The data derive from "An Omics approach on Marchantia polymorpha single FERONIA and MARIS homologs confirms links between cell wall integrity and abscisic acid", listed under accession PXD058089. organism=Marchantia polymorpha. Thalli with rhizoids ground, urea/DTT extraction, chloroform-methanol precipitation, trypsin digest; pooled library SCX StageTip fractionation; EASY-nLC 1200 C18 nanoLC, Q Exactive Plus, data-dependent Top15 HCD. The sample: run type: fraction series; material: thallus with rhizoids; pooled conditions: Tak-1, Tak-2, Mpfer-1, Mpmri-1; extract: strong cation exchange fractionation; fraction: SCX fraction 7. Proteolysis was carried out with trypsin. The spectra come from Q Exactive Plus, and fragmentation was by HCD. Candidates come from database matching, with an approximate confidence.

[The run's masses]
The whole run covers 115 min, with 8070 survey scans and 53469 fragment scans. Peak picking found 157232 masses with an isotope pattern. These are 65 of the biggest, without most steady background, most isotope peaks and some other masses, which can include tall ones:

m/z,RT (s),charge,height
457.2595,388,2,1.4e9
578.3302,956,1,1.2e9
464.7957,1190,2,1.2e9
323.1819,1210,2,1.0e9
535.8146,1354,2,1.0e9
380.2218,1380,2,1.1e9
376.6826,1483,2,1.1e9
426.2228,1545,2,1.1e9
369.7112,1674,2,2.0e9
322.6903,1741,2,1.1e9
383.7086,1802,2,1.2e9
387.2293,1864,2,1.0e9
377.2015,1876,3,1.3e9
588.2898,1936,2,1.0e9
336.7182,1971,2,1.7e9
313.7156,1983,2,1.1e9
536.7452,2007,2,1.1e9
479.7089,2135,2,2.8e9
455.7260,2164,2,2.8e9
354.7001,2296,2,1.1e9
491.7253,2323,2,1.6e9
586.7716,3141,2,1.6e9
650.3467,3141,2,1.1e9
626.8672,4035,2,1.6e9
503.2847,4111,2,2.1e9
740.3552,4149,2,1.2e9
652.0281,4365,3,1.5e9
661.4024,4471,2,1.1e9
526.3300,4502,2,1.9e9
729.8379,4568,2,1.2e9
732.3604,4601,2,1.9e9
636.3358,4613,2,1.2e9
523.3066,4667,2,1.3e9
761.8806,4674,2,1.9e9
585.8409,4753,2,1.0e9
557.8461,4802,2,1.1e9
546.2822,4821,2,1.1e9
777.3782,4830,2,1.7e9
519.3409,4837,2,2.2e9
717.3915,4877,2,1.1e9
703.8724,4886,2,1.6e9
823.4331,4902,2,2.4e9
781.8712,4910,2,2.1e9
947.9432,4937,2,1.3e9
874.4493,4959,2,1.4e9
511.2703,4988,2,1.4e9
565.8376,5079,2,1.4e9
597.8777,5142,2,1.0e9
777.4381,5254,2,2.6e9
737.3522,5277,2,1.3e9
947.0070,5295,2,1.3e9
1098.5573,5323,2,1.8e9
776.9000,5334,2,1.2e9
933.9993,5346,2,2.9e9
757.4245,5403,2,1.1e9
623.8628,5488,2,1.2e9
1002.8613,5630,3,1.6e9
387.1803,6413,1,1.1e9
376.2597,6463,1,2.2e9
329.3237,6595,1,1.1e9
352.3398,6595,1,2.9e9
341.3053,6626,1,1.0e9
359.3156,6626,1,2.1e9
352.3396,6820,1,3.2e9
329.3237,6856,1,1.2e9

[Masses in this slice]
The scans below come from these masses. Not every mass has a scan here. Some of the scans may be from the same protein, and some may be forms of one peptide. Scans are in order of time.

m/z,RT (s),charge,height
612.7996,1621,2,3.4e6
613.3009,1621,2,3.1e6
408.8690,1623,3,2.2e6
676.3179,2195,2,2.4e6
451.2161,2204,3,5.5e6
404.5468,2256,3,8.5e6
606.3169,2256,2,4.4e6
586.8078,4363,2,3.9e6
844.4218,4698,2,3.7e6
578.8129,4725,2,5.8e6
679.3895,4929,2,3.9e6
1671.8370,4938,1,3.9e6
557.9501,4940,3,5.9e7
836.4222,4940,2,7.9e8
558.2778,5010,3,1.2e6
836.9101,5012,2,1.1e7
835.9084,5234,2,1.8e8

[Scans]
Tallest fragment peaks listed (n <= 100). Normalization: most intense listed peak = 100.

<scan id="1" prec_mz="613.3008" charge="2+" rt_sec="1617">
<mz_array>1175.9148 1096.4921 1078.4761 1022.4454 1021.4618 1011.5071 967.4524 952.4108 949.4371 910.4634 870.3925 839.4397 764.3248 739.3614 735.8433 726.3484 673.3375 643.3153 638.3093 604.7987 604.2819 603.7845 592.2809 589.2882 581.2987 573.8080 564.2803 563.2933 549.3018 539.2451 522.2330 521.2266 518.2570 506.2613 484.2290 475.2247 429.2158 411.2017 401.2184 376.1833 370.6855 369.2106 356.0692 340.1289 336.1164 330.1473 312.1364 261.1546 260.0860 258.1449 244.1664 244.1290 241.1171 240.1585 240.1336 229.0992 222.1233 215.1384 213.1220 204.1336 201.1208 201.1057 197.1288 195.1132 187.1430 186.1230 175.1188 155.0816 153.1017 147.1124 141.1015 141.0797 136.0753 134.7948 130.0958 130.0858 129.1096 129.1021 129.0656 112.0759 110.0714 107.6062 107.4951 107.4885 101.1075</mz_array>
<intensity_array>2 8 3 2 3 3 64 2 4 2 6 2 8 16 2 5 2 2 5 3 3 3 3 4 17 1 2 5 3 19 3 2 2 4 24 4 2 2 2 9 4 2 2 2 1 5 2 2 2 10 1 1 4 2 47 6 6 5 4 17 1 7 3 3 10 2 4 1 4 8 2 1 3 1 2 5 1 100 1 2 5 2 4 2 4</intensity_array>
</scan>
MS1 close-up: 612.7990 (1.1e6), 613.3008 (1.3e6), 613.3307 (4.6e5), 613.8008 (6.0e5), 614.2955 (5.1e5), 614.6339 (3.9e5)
Leading candidate: KEPMTVYGDGK via the M+1 peak 0.99
From: UDP-glucuronate decarboxylase (Mp_5g19150, A0AAF6BJZ1)
Fragment annotation:
- a1, 101.1075
- y1-H2O, 129.1021
- y1-NH3, 130.0858
- immonium Y, 136.0753
- y1, 147.1124
- y2-H2O, 186.1230
- internal PM-CO, 201.1057
- internal TV, 201.1208
- y2, 204.1336
- internal PM, 229.0992
- b2-H2O, 240.1336
- b2-NH3, 241.1171
- b2, 258.1449
- internal PMT-H2O, 312.1364
- internal PMT, 330.1473
- internal YGD, 336.1164
- y4, 376.1833
- internal PMTV, 429.2158
- y9-H2O++, 475.2247
- y9++, 484.2290
- y5-H2O, 521.2266
- y5-H2O isotope, 522.2330
- y5, 539.2451
- internal PMTVY, 592.2809
- prec-H2O++, 603.7845
- prec-NH3++, 604.2819
- y6, 638.3093
- y7, 739.3614
- y8, 870.3925
- y9-H2O, 949.4371
- y9, 967.4524
- b9, 1021.4618
- b10, 1078.4761
- y10, 1096.4921

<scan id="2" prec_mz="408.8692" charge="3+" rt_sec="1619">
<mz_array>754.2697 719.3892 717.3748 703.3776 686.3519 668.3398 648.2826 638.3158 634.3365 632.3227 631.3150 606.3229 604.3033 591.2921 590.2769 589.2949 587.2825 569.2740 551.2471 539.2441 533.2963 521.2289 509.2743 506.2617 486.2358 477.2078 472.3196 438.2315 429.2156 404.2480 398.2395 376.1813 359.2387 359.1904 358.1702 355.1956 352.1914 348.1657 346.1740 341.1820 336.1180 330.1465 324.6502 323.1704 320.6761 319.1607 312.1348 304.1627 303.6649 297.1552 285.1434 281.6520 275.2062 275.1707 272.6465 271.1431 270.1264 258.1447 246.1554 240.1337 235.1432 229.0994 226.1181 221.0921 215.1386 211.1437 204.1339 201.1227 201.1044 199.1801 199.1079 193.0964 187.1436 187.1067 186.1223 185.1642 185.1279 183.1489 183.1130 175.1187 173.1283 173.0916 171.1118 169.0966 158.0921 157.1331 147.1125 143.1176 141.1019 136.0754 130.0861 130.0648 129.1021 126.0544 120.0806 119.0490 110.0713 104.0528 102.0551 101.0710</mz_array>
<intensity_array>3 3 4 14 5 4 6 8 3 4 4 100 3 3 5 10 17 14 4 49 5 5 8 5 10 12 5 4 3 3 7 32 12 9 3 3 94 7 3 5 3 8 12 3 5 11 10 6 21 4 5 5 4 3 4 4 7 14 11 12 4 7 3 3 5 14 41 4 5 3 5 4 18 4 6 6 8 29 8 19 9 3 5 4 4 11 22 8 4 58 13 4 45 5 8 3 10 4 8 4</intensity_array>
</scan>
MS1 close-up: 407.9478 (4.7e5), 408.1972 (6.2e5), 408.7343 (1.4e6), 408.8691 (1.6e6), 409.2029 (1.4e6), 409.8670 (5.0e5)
Leading candidate: KEPMTVYGDGK 0.99
From: UDP-glucuronate decarboxylase (Mp_5g19150, A0AAF6BJZ1)
Fragment annotation:
- immonium E, 102.0551
- immonium M, 104.0528
- y1-H2O, 129.1021
- y1-NH3, 130.0861
- immonium Y, 136.0754
- y1, 147.1125
- b3-H2O++, 169.0966
- y2-H2O, 186.1223
- y2-NH3, 187.1067
- y2, 204.1339
- b2-H2O, 240.1337
- b2, 258.1447
- y5++, 270.1264
- b5-H2O++, 285.1434
- internal PMT-H2O, 312.1348
- y3, 319.1607
- internal PMT, 330.1465
- internal YGD, 336.1180
- b3, 355.1956
- y4-H2O, 358.1702
- y4, 376.1813
- internal PMTV, 429.2156
- b4, 486.2358
- y5-H2O, 521.2289
- y5, 539.2441
- b5-H2O, 569.2740
- b5, 587.2825
- y6, 638.3158
- b6-H2O, 668.3398
- b6, 686.3519

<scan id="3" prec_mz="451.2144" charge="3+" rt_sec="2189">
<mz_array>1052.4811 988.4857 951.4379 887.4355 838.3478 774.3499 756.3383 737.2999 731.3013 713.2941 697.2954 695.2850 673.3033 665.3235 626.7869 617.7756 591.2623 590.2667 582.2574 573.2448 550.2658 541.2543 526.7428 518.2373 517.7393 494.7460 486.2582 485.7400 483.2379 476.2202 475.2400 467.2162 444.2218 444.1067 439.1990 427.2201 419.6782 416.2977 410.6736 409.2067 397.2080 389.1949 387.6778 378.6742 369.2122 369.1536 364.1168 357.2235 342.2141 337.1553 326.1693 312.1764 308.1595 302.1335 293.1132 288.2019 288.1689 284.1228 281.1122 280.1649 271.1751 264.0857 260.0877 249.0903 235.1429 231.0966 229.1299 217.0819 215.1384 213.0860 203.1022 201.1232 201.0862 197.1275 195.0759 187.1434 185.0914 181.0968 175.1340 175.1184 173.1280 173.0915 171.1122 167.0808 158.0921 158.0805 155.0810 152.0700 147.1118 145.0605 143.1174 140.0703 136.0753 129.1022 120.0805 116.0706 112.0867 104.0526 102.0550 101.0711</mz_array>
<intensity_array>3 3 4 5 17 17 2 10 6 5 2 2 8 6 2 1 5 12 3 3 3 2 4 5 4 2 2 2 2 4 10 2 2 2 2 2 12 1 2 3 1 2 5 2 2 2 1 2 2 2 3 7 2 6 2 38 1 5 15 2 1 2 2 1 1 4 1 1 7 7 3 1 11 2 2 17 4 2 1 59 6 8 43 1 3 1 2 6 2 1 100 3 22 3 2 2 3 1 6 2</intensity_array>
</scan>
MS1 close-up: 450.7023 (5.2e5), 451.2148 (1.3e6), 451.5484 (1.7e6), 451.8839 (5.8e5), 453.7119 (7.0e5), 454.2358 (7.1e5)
Leading candidate: VAETLTM[+15.9949]DYHR 0.99
From: UDP-glucuronate decarboxylase (Mp_5g19150, A0AAF6BJZ1)
Fragment annotation:
- immonium E, 102.0550
- immonium M, 104.0526
- immonium R-NH3, 112.0867
- immonium Y, 136.0753
- a2, 143.1174
- y1-NH3, 158.0921
- b2, 171.1122
- internal AE-CO, 173.0915
- y1, 175.1184
- internal TL-CO, 187.1434
- internal TL-H2O, 197.1275
- internal AE, 201.0862
- internal ET-CO, 203.1022
- internal ET-H2O, 213.0860
- internal TL, 215.1384
- internal ET, 231.0966
- internal TM[+15.9949], 249.0903
- internal AET-H2O, 284.1228
- internal AET, 302.1335
- y2, 312.1764
- y5-CH4SO++, 337.1553
- internal TM[+15.9949]D, 364.1168
- y5++, 369.1536
- y6-CH4SO++, 387.6778
- y6-H2O++, 410.6736
- y6++, 419.6782
- y7-CH4SO++, 444.2218
- y7-H2O++, 467.2162
- y3, 475.2400
- y7++, 476.2202
- y8-CH4SO++, 494.7460
- y8-H2O++, 517.7393
- y8++, 526.7428
- y4-NH3, 573.2448
- y9-H2O++, 582.2574
- y4, 590.2667
- y9++, 591.2623
- y10-H2O++, 617.7756
- y10++, 626.7869
- y5-CH4SO, 673.3033
- y5, 737.2999
- y6-CH4SO, 774.3499
- y6, 838.3478
- y7-CH4SO, 887.4355
- y7, 951.4379
- y8-CH4SO, 988.4857
- y8, 1052.4811

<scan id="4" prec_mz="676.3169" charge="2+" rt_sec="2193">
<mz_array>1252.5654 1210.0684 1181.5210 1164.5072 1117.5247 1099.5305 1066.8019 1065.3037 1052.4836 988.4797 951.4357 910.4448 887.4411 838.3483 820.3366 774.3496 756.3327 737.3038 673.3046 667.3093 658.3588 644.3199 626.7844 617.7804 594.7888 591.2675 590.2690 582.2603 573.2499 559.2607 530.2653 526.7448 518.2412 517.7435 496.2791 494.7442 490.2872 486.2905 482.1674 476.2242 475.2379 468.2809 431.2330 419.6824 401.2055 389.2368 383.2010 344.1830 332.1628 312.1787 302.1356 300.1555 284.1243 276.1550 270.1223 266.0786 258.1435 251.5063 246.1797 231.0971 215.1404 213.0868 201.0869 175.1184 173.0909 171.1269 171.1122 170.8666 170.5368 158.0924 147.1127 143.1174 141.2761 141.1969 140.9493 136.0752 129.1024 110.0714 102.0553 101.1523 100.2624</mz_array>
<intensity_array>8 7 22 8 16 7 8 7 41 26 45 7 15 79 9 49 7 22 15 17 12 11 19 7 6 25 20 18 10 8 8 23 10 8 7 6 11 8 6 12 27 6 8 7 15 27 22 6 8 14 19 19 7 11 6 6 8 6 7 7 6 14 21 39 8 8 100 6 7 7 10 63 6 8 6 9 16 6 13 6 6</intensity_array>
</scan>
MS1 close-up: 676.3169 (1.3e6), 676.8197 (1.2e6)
The same neutral mass as scan 3, in a different charge state and at about the same time. The peaks in common include scan 3's y6, y6++, y7, y7++, y8, y8++, y9++ and y10++.
Leading candidate: VAETLTM[+15.9949]DYHR 0.99
From: UDP-glucuronate decarboxylase (Mp_5g19150, A0AAF6BJZ1)
Fragment annotation:
- immonium E, 102.0553
- immonium H, 110.0714
- immonium Y, 136.0752
- a2, 143.1174
- y1-NH3, 158.0924
- b2, 171.1122
- internal AE-CO, 173.0909
- y1, 175.1184
- internal AE, 201.0869
- internal ET-H2O, 213.0868
- internal TL, 215.1404
- internal ET, 231.0971
- internal AET-H2O, 284.1243
- b3, 300.1555
- internal AET, 302.1356
- y2, 312.1787
- internal ETL, 344.1830
- b4, 401.2055
- y6++, 419.6824
- y3, 475.2379
- y7++, 476.2242
- y8-CH4SO++, 494.7442
- b5-H2O, 496.2791
- y8-H2O++, 517.7435
- y8++, 526.7448
- y4-NH3, 573.2499
- y9-H2O++, 582.2603
- y4, 590.2690
- y9++, 591.2675
- y10-CH4SO++, 594.7888
- y10-H2O++, 617.7804
- y10++, 626.7844
- prec-CH4SO++, 644.3199
- prec-H2O++, 667.3093
- y5-CH4SO, 673.3046
- y5, 737.3038
- y6-CH4SO, 774.3496
- y6-H2O, 820.3366
- y6, 838.3483
- y7-CH4SO, 887.4411
- y7, 951.4357
- y8-CH4SO, 988.4797
- y8, 1052.4836
- y9-CH4SO, 1117.5247
- y9-NH3, 1164.5072
- y9, 1181.5210
- y10, 1252.5654

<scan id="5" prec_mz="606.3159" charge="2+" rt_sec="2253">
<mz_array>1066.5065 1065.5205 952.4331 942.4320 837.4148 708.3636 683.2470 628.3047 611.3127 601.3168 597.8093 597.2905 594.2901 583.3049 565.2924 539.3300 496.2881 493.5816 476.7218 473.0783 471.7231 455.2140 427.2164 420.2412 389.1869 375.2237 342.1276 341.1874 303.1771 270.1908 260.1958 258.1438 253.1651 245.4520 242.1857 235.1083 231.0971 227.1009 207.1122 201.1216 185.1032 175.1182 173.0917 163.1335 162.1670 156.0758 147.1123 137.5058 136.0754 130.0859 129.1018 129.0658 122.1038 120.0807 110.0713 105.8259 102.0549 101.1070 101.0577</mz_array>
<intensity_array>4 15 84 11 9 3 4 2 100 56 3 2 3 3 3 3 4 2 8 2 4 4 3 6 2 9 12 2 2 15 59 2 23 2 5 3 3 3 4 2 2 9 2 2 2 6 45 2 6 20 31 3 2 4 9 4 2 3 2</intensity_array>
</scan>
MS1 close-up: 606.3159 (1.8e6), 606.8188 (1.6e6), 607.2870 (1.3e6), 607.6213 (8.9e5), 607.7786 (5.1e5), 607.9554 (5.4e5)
Leading candidate: IRPEDPEDLK 0.99
From: Survival of motor neuron-related-splicing factor 30 (AXG93_4019s1060, A0A176WKC1)
Fragment annotation:
- immonium K, 101.1070
- immonium E, 102.0549
- y1-H2O, 129.1018
- y1-NH3, 130.0859
- y1, 147.1123
- internal PE, 227.1009
- y2-H2O, 242.1857
- b2-NH3, 253.1651
- y2, 260.1958
- b2, 270.1908
- internal PED, 342.1276
- y3, 375.2237
- internal PEDL, 455.2140
- y8++, 471.7231
- b8++, 476.7218
- b4, 496.2881
- y5-H2O, 583.3049
- b5-NH3, 594.2901
- prec-NH3++, 597.8093
- y5, 601.3168
- b5, 611.3127
- internal PEDPED, 683.2470
- b6, 708.3636
- b7, 837.4148
- y8, 942.4320
- b8, 952.4331
- b9, 1065.5205

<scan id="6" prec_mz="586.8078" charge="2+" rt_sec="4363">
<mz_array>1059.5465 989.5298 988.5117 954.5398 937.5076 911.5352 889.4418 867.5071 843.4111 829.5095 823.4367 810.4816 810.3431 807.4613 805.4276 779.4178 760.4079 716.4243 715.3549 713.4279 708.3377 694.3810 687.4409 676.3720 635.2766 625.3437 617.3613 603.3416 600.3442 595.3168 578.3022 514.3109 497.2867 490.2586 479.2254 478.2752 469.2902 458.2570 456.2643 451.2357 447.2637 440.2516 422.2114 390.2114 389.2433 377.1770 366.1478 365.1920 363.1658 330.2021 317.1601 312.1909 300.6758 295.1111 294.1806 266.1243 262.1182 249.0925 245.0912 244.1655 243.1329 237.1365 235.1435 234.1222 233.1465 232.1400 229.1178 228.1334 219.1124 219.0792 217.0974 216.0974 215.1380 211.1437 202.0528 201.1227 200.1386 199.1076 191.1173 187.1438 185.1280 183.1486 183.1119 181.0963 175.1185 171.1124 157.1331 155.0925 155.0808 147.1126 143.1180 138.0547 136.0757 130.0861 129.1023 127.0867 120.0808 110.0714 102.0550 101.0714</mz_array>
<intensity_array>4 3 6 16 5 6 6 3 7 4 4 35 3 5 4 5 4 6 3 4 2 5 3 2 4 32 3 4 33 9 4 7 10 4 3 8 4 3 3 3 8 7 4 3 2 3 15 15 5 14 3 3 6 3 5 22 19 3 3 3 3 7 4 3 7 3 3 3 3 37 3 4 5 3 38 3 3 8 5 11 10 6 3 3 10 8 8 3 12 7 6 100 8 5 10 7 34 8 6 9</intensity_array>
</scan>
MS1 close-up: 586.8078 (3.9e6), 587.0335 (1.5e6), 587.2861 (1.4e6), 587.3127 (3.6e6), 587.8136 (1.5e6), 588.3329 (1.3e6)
Leading candidate: AM[+15.9949]FIVHQPTL 0.99
From: Ribulose bisphosphate carboxylase small subunit, chloroplastic (RBCS, A0A176W791)
Fragment annotation:
- immonium Q, 101.0714
- immonium H, 110.0714
- immonium F, 120.0808
- b2-CH4SO, 155.0808
- y2-H2O, 215.1380
- b2, 219.0792
- y2, 233.1465
- y3-H2O, 312.1909
- y3, 330.2021
- internal VHQ, 365.1920
- b3, 366.1478
- b7++, 422.2114
- y4-H2O, 440.2516
- a4, 451.2357
- y4, 458.2570
- internal IVHQ, 478.2752
- b4, 479.2254
- internal FIVH, 497.2867
- b5, 578.3022
- y5, 595.3168
- y6-H2O, 676.3720
- y6, 694.3810
- b6, 715.3549
- b7-CH4SO, 779.4178
- y7, 807.4613
- b7, 843.4111
- y8-NH3, 937.5076
- y8, 954.5398

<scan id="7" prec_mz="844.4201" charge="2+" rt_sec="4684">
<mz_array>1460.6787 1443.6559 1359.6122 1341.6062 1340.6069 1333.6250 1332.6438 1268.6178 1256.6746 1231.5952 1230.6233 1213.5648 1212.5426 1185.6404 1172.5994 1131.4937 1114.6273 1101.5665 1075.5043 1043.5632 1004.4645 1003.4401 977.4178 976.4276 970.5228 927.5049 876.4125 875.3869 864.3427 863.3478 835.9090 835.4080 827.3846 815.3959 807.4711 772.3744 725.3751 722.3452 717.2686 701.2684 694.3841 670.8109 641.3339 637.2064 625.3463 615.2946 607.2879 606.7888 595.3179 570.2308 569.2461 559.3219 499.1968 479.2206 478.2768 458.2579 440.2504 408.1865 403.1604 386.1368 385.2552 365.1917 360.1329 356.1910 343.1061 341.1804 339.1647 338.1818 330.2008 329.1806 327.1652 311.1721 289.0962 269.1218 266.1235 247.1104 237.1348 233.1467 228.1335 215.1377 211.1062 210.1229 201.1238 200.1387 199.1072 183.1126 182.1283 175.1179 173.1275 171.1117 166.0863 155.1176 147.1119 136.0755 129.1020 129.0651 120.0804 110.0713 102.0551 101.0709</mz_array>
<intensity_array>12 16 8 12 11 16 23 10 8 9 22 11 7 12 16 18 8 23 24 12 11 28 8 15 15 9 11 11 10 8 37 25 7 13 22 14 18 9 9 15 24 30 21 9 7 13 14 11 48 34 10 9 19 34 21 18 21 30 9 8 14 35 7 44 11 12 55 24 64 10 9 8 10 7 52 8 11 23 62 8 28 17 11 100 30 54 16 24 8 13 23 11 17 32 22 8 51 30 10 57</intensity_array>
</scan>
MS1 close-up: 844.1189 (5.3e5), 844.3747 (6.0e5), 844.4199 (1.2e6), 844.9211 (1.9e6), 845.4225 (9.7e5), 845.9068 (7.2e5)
Compared with scan 6, the neutral mass is about 515.22 Da heavier. Recurring here: that scan's y2, y3, y4, y5, y6 and y7.
Leading candidate: QVQC[+57.0215]AM[+15.9949]FIVHQPTL 0.99
From: Ribulose bisphosphate carboxylase small subunit, chloroplastic (RBCS, A0A176W791)
Fragment annotation:
- a1, 101.0709
- immonium H, 110.0713
- immonium F, 120.0804
- internal PT-CO, 171.1117
- internal PT, 199.1072
- a2, 200.1387
- b2-H2O, 210.1229
- b2-NH3, 211.1062
- y2-H2O, 215.1377
- b2, 228.1335
- y2, 233.1467
- internal VH, 237.1348
- internal HQ, 266.1235
- internal QC[+57.0215], 289.0962
- internal QPT, 327.1652
- y3, 330.2008
- b3-H2O, 338.1818
- b3-NH3, 339.1647
- b3, 356.1910
- internal QC[+57.0215]A, 360.1329
- internal VHQ, 365.1917
- y4-H2O, 440.2504
- y4, 458.2579
- internal IVHQ, 478.2768
- b4-NH3, 499.1968
- b5-H2O, 569.2461
- b5-NH3, 570.2308
- y5, 595.3179
- b10-H2O++, 606.7888
- b10-H2O++ isotope, 607.2879
- b11-H2O++, 670.8109
- y6, 694.3841
- b6-NH3, 717.2686
- y12-NH3++, 722.3452
- y7, 807.4711
- prec-H2O++, 835.4080
- prec-NH3++, 835.9090
- b7-H2O, 863.3478
- b7-NH3, 864.3427
- b8-H2O, 976.4276
- b8-NH3, 977.4178
- b9-H2O, 1075.5043
- y9, 1101.5665
- y10, 1172.5994
- b10-H2O, 1212.5426
- y11, 1332.6438
- b11-H2O, 1340.6069
- b11-NH3, 1341.6062
- y12-NH3, 1443.6559
- y12, 1460.6787

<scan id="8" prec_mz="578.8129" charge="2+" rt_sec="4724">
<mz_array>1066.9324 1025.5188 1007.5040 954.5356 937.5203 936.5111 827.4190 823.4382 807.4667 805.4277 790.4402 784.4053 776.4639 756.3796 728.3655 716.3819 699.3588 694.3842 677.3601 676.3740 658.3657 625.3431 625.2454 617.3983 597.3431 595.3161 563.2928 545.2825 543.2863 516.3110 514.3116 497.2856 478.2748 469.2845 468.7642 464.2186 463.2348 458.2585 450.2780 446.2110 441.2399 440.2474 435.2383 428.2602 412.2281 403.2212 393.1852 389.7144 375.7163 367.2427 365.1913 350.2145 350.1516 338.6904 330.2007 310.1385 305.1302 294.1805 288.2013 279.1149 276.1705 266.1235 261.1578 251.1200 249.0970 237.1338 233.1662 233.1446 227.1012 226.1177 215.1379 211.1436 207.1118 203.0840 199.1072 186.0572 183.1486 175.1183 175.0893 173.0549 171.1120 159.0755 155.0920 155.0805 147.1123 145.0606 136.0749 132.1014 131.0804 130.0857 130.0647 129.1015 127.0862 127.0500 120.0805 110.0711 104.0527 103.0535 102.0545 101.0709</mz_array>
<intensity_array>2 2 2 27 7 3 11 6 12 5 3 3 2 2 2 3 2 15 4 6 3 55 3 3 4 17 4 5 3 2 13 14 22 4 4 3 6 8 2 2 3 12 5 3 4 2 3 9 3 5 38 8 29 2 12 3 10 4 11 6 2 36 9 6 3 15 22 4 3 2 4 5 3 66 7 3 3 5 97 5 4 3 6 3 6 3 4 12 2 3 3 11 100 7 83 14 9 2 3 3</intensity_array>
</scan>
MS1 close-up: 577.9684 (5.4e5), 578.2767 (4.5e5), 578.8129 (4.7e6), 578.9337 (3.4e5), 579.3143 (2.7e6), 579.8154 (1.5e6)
Relative to scan 6, this peptide measures about 15.99 Da lighter. Recurring here: scan 6's y3, y4, y5, y6, y7 and y8. Moved by the same mass: scan 6's b2 to 203.0840, b3 to 350.1516, b4 to 463.2348, b6 to 699.3588, b7 to 827.4190.
Leading candidate: AMFIVHQPTL 0.99
From: Ribulose bisphosphate carboxylase small subunit, chloroplastic (RBCS, A0A176W791)
Fragment annotation:
- immonium Q, 101.0709
- immonium M, 104.0527
- immonium H, 110.0711
- immonium F, 120.0805
- y1, 132.1014
- internal PT-CO, 171.1120
- a2, 175.0893
- internal PT, 199.1072
- b2, 203.0840
- y2-H2O, 215.1379
- internal QP, 226.1177
- internal VH, 237.1338
- internal MF-CO, 251.1200
- internal FI, 261.1578
- internal HQ, 266.1235
- internal MF, 279.1149
- y3, 330.2007
- y6-H2O++, 338.6904
- b3, 350.1516
- internal IVH, 350.2145
- internal VHQ, 365.1913
- a4, 435.2383
- y4-H2O, 440.2474
- y4, 458.2585
- b4, 463.2348
- y8-H2O++, 468.7642
- internal IVHQ, 478.2748
- internal FIVH, 497.2856
- y9++, 543.2863
- y5, 595.3161
- y6-H2O, 676.3740
- y6-NH3, 677.3601
- y6, 694.3842
- b6, 699.3588
- y7-NH3, 790.4402
- y7, 807.4667
- b7, 827.4190
- y8, 954.5356
- b9-H2O, 1007.5040
- b9, 1025.5188

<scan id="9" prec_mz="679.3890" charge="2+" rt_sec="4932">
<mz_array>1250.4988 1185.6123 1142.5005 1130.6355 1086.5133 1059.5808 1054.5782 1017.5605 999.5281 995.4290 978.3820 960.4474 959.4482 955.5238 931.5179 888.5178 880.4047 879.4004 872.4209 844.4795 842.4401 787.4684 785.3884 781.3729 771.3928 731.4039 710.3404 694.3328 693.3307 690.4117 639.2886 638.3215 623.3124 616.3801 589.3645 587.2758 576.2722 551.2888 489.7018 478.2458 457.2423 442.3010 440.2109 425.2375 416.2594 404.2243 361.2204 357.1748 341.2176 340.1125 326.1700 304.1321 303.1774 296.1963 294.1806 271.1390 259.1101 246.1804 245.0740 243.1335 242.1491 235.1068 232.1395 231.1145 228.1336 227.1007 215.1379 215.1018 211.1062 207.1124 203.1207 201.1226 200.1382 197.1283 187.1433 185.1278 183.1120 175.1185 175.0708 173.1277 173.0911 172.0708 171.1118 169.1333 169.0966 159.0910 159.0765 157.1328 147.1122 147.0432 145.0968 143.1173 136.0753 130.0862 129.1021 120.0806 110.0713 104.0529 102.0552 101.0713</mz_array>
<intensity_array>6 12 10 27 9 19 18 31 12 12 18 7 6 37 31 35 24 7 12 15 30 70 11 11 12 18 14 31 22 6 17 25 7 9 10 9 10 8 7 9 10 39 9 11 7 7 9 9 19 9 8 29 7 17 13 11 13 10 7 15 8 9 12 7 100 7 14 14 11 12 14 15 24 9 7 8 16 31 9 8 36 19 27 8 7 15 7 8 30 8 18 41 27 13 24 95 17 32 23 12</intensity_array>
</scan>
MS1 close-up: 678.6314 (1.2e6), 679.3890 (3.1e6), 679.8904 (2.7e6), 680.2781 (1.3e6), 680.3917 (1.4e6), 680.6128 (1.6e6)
Leading candidate: INLETPTFPVVK 0.99
From: UDP-glucuronate decarboxylase (Mp_5g19150, A0AAF6BJZ1)
Fragment annotation:
- immonium E, 102.0552
- immonium F, 120.0806
- y1-H2O, 129.1021
- y1-NH3, 130.0862
- y1, 147.1122
- a2, 200.1382
- b2-NH3, 211.1062
- b2, 228.1336
- y2, 246.1804
- internal PVV, 296.1963
- b3, 341.2176
- y4, 442.3010
- y5, 589.3645
- y6, 690.4117
- y7, 787.4684
- y8, 888.5178
- y9, 1017.5605
- y10, 1130.6355
Likely interfering peptide: GLEGASLDSLLQR, 2+, precursor 679.87. Ions: b2 171.1118, y1 175.1185, y2 303.1774, b4 357.1748, y3 416.2594, y5 616.3801, y6 731.4039, y8 931.5179, y10 1059.5808

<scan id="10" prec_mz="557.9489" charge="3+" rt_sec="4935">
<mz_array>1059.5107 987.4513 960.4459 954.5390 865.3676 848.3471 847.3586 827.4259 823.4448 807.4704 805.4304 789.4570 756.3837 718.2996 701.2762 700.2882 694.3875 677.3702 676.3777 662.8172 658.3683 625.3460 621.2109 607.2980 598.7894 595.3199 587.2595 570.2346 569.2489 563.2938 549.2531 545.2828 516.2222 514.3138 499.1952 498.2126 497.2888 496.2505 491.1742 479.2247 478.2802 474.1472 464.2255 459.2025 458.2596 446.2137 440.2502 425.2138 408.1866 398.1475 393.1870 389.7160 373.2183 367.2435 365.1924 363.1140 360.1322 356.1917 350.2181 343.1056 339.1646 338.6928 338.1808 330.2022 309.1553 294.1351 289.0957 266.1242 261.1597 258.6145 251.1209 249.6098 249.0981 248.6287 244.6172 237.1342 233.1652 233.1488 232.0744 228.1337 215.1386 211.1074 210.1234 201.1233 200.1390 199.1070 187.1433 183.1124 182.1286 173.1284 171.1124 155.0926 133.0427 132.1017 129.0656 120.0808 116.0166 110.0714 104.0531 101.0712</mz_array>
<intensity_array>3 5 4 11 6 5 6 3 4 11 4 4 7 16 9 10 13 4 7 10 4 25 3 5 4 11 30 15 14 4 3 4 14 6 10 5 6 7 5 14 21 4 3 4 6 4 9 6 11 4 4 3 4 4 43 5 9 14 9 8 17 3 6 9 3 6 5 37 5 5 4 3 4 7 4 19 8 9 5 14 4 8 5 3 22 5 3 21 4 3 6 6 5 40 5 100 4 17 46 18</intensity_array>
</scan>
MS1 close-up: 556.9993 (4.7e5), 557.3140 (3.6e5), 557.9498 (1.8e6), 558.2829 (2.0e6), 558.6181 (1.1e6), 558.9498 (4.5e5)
Against scan 7, the neutral mass is about 16.00 Da lighter. The peaks in common include scan 7's b2, b3, y2, y3, y4, y5, y6 and y7.
Leading candidate: QVQC[+57.0215]AMFIVHQPTL 0.99
From: Ribulose bisphosphate carboxylase small subunit, chloroplastic (RBCS, A0A176W791)
Fragment annotation:
- a1, 101.0712
- immonium M, 104.0531
- immonium H, 110.0714
- immonium F, 120.0808
- y1, 132.1017
- immonium C(cam), 133.0427
- internal PT-CO, 171.1124
- internal PT, 199.1070
- a2, 200.1390
- b2-H2O, 210.1234
- b2-NH3, 211.1074
- y2-H2O, 215.1386
- b2, 228.1337
- internal C[+57.0215]A, 232.0744
- y2, 233.1488
- internal FI-CO, 233.1652
- internal VH, 237.1342
- internal FI, 261.1597
- internal HQ, 266.1242
- internal QC[+57.0215], 289.0957
- y3, 330.2022
- b3-H2O, 338.1808
- y6-H2O++, 338.6928
- b3-NH3, 339.1646
- internal IVH, 350.2181
- b3, 356.1917
- internal QC[+57.0215]A, 360.1322
- internal C[+57.0215]AM, 363.1140
- internal VHQ, 365.1924
- y4-H2O, 440.2502
- y4, 458.2596
- internal VQC[+57.0215]A, 459.2025
- internal HQPT, 464.2255
- internal QC[+57.0215]AM, 491.1742
- internal FIVH, 497.2888
- b4-H2O, 498.2126
- b4-NH3, 499.1952
- b4, 516.2222
- b5-H2O, 569.2489
- b5-NH3, 570.2346
- b5, 587.2595
- y5, 595.3199
- b10-H2O++, 598.7894
- b11-H2O++, 662.8172
- y6-H2O, 676.3777
- y6, 694.3875
- b6-H2O, 700.2882
- b6-NH3, 701.2762
- b6, 718.2996
- y7-H2O, 789.4570
- y7, 807.4704
- b7-H2O, 847.3586
- b7-NH3, 848.3471
- b7, 865.3676
- y8, 954.5390
- b8-H2O, 960.4459
- b9-H2O, 1059.5107

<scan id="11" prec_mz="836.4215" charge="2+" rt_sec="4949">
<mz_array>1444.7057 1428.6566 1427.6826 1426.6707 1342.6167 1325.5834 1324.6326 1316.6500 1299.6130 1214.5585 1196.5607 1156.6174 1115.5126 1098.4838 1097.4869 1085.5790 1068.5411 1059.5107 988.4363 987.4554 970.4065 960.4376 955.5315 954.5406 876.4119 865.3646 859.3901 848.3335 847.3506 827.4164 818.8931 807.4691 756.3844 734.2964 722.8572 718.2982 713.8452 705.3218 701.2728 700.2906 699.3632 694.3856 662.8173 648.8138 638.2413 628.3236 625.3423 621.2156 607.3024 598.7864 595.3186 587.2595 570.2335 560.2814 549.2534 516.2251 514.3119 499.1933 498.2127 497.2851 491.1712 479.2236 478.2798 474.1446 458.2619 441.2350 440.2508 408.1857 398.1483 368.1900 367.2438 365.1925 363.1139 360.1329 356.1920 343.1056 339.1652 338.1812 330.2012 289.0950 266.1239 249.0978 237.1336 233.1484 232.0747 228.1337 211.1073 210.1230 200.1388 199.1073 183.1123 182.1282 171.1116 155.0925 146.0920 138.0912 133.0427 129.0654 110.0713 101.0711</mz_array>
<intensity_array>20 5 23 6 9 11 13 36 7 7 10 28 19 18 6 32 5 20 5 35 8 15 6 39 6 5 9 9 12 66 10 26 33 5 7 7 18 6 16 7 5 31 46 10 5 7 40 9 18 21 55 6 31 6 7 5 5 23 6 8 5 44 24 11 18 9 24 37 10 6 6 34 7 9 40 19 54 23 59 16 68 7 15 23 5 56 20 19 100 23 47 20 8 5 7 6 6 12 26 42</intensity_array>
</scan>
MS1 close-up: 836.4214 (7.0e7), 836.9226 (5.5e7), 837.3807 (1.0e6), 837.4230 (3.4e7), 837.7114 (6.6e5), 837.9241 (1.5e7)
The same neutral mass as scan 10, in a different charge state and at about the same time. The peaks in common include scan 10's b7, y2, y3, y4, y5, y6, y7 and y8.
Leading candidate: QVQC[+57.0215]AMFIVHQPTL 0.99
From: Ribulose bisphosphate carboxylase small subunit, chloroplastic (RBCS, A0A176W791)
Fragment annotation:
- a1, 101.0711
- immonium H, 110.0713
- immonium C(cam), 133.0427
- internal PT-CO, 171.1116
- internal PT, 199.1073
- a2, 200.1388
- b2-H2O, 210.1230
- b2-NH3, 211.1073
- b2, 228.1337
- internal C[+57.0215]A, 232.0747
- y2, 233.1484
- internal VH, 237.1336
- internal HQ, 266.1239
- internal QC[+57.0215], 289.0950
- y3, 330.2012
- b3-H2O, 338.1812
- b3-NH3, 339.1652
- b3, 356.1920
- internal QC[+57.0215]A, 360.1329
- internal C[+57.0215]AM, 363.1139
- internal VHQ, 365.1925
- y4-H2O, 440.2508
- y4-NH3, 441.2350
- y4, 458.2619
- internal IVHQ, 478.2798
- internal QC[+57.0215]AM, 491.1712
- internal FIVH, 497.2851
- b4-H2O, 498.2127
- b4-NH3, 499.1933
- b4, 516.2251
- b5-NH3, 570.2335
- b5, 587.2595
- y5, 595.3186
- b10-H2O++, 598.7864
- b11-H2O++, 662.8173
- y6, 694.3856
- b6-H2O, 700.2906
- b6-NH3, 701.2728
- y12-H2O++, 713.8452
- b6, 718.2982
- y12++, 722.8572
- y7, 807.4691
- prec-H2O++, 827.4164
- b7-H2O, 847.3506
- b7-NH3, 848.3335
- b7, 865.3646
- y8, 954.5406
- b8-H2O, 960.4376
- b9-H2O, 1059.5107
- y9-NH3, 1068.5411
- y9, 1085.5790
- y10, 1156.6174
- b10-H2O, 1196.5607
- y11-NH3, 1299.6130
- y11, 1316.6500
- b11-H2O, 1324.6326
- y12-NH3, 1427.6826
- y12, 1444.7057

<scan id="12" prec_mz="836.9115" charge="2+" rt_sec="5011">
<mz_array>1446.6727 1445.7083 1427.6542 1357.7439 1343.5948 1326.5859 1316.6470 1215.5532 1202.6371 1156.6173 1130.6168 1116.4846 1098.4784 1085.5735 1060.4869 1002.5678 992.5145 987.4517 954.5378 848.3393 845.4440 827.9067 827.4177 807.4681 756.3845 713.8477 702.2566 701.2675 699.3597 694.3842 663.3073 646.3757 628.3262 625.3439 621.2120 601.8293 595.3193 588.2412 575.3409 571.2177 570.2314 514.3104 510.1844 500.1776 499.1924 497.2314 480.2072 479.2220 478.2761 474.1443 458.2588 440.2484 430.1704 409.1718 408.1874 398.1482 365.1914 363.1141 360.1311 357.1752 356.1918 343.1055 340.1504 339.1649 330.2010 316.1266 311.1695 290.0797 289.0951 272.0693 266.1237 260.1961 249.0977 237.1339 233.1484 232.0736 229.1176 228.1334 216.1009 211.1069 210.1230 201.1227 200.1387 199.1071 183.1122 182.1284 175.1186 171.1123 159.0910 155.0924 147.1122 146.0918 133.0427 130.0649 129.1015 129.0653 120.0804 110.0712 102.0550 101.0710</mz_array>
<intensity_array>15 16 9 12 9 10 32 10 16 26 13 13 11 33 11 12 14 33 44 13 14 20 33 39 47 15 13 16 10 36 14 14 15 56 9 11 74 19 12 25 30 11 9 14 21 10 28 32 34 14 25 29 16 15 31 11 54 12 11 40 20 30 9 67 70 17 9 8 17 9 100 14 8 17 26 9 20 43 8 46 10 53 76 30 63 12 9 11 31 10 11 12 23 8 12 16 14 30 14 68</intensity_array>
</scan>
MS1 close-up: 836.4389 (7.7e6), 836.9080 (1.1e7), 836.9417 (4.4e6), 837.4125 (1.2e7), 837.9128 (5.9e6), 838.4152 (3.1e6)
Against scan 11, the neutral mass is about 0.98 Da heavier. Recurring here: that scan's y4, y5, y6, y7, y8, y9, y10 and y11. Moved by the same mass: that scan's b3 to 357.1752, b5 to 588.2412.
Leading candidate: QVQ[+0.9840]C[+57.0215]AMFIVHQPTL 0.98
From: Ribulose bisphosphate carboxylase small subunit, chloroplastic (RBCS, A0A176W791)
Fragment annotation:
- a1, 101.0710
- immonium H, 110.0712
- immonium F, 120.0804
- immonium C(cam), 133.0427
- internal PT-CO, 171.1123
- internal PT, 199.1071
- a2, 200.1387
- internal VQ[+0.9840]-CO, 201.1227
- b2-H2O, 210.1230
- b2-NH3, 211.1069
- b2, 228.1334
- internal VQ[+0.9840], 229.1176
- internal C[+57.0215]A, 232.0736
- y2, 233.1484
- internal VH, 237.1339
- internal HQ, 266.1237
- internal Q[+0.9840]C[+57.0215], 290.0797
- y3, 330.2010
- b3-H2O, 339.1649
- b3-NH3, 340.1504
- b3, 357.1752
- internal C[+57.0215]AM, 363.1141
- internal VHQ, 365.1914
- y4-H2O, 440.2484
- y4, 458.2588
- internal IVHQ, 478.2761
- b4-H2O, 499.1924
- b4-NH3, 500.1776
- internal C[+57.0215]AMF, 510.1844
- b5-H2O, 570.2314
- b5-NH3, 571.2177
- b5, 588.2412
- y5, 595.3193
- b11-H2O++, 663.3073
- y6, 694.3842
- b6-H2O, 701.2675
- b6-NH3, 702.2566
- y7, 807.4681
- prec-H2O++, 827.9067
- b7-H2O, 848.3393
- y8, 954.5378
- b9-H2O, 1060.4869
- y9, 1085.5735
- y10, 1156.6173
- b10, 1215.5532
- y11, 1316.6470
- b11-NH3, 1326.5859

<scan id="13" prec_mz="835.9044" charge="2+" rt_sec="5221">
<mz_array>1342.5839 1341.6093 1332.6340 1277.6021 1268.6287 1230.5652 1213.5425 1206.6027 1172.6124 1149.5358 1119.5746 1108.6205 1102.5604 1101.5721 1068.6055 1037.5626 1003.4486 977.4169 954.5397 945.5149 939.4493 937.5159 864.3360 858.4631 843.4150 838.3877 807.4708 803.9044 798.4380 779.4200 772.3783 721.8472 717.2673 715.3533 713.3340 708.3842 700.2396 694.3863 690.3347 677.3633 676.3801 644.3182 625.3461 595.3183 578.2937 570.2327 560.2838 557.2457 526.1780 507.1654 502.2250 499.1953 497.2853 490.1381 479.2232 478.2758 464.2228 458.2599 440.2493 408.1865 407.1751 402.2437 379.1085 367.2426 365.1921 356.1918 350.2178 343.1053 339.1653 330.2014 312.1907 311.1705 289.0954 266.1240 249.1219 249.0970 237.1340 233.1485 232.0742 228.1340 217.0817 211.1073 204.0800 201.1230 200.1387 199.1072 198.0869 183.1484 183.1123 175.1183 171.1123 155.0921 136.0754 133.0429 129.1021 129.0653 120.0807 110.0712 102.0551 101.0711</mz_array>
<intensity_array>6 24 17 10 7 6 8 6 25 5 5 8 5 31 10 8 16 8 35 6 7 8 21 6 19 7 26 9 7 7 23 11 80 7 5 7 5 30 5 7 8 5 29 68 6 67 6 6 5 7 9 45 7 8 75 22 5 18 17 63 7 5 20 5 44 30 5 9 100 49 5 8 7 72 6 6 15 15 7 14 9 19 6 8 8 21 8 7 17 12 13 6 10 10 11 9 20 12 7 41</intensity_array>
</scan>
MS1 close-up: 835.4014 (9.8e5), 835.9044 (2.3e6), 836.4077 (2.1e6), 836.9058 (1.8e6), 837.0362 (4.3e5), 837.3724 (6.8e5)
Relative to scan 7, this peptide measures about 17.03 Da lighter. Shared peaks include that scan's y3, y4, y5, y6, y7, y9, y10 and y11. Shifted by that mass: scan 7's b2 to 211.1073, b3 to 339.1653.
Leading candidate: [-17.0265]-QVQC[+57.0215]AM[+15.9949]FIVHQPTL 0.99
From: Ribulose bisphosphate carboxylase small subunit, chloroplastic (RBCS, A0A176W791)
Fragment annotation:
- immonium Q, 101.0711
- immonium H, 110.0712
- immonium F, 120.0807
- immonium C(cam), 133.0429
- internal PT-CO, 171.1123
- a2, 183.1123
- internal PT, 199.1072
- internal VQ-CO, 200.1387
- internal C[+57.0215]A-CO, 204.0800
- b2, 211.1073
- internal VQ, 228.1340
- internal C[+57.0215]A, 232.0742
- y2, 233.1485
- internal VH, 237.1340
- internal HQ, 266.1240
- internal QC[+57.0215], 289.0954
- a3, 311.1705
- y3-H2O, 312.1907
- y3, 330.2014
- b3, 339.1653
- internal IVH, 350.2178
- internal VHQ, 365.1921
- internal C[+57.0215]AM[+15.9949], 379.1085
- y4-H2O, 440.2493
- y4, 458.2599
- internal HQPT, 464.2228
- internal IVHQ, 478.2758
- internal FIVH, 497.2853
- b4, 499.1953
- internal QC[+57.0215]AM[+15.9949], 507.1654
- internal C[+57.0215]AM[+15.9949]F, 526.1780
- b5, 570.2327
- y5-NH3, 578.2937
- y5, 595.3183
- y6-H2O, 676.3801
- y6-NH3, 677.3633
- y6, 694.3863
- b6-NH3, 700.2396
- b6, 717.2673
- y12-H2O++, 721.8472
- prec-CH4SO++, 803.9044
- y7, 807.4708
- b7, 864.3360
- y8-NH3, 937.5159
- y8, 954.5397
- b8, 977.4169
- y9, 1101.5721
- y10, 1172.6124
- b10, 1213.5425
- b11-CH4SO, 1277.6021
- y11, 1332.6340
- b11, 1341.6093

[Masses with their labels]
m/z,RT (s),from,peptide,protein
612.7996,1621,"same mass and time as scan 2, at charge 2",KEPMTVYGDGK,UDP-glucuronate decarboxylase (A0AAF6BJZ1)
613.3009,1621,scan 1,KEPMTVYGDGK via the M+1 peak,UDP-glucuronate decarboxylase (A0AAF6BJZ1)
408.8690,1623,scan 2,KEPMTVYGDGK,UDP-glucuronate decarboxylase (A0AAF6BJZ1)
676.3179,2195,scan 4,VAETLTM[+15.9949]DYHR,UDP-glucuronate decarboxylase (A0AAF6BJZ1)
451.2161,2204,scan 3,VAETLTM[+15.9949]DYHR,UDP-glucuronate decarboxylase (A0AAF6BJZ1)
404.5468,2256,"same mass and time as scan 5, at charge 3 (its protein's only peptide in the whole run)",IRPEDPEDLK,Survival of motor neuron-related-splicing factor 30 (A0A176WKC1) (rests on one peptide)
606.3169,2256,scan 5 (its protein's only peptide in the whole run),IRPEDPEDLK,Survival of motor neuron-related-splicing factor 30 (A0A176WKC1) (rests on one peptide)
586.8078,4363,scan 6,AM[+15.9949]FIVHQPTL,RBCS
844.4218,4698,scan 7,QVQC[+57.0215]AM[+15.9949]FIVHQPTL,RBCS
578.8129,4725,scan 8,AMFIVHQPTL,RBCS
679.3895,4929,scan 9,INLETPTFPVVK,UDP-glucuronate decarboxylase (A0AAF6BJZ1)
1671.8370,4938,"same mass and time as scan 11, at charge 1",QVQC[+57.0215]AMFIVHQPTL,RBCS
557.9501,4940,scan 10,QVQC[+57.0215]AMFIVHQPTL,RBCS
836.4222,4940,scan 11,QVQC[+57.0215]AMFIVHQPTL,RBCS
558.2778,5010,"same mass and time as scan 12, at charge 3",QVQ[+0.9840]C[+57.0215]AMFIVHQPTL,RBCS
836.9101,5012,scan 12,QVQ[+0.9840]C[+57.0215]AMFIVHQPTL,RBCS
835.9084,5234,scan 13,[-17.0265]-QVQC[+57.0215]AM[+15.9949]FIVHQPTL,RBCS

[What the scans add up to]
- Scans 1, 2, 3, 4 and 9: 3 peptides of UDP-glucuronate decarboxylase (Mp_5g19150, A0AAF6BJZ1). These scans cover residues 88-99, 268-278 and 315-325 of its 436 residues.
- Scans 6, 7, 8, 10, 11, 12 and 13: 2 peptides of Ribulose bisphosphate carboxylase small subunit, chloroplastic (RBCS, A0A176W791). These scans cover residues 168-181 of its 181 residues.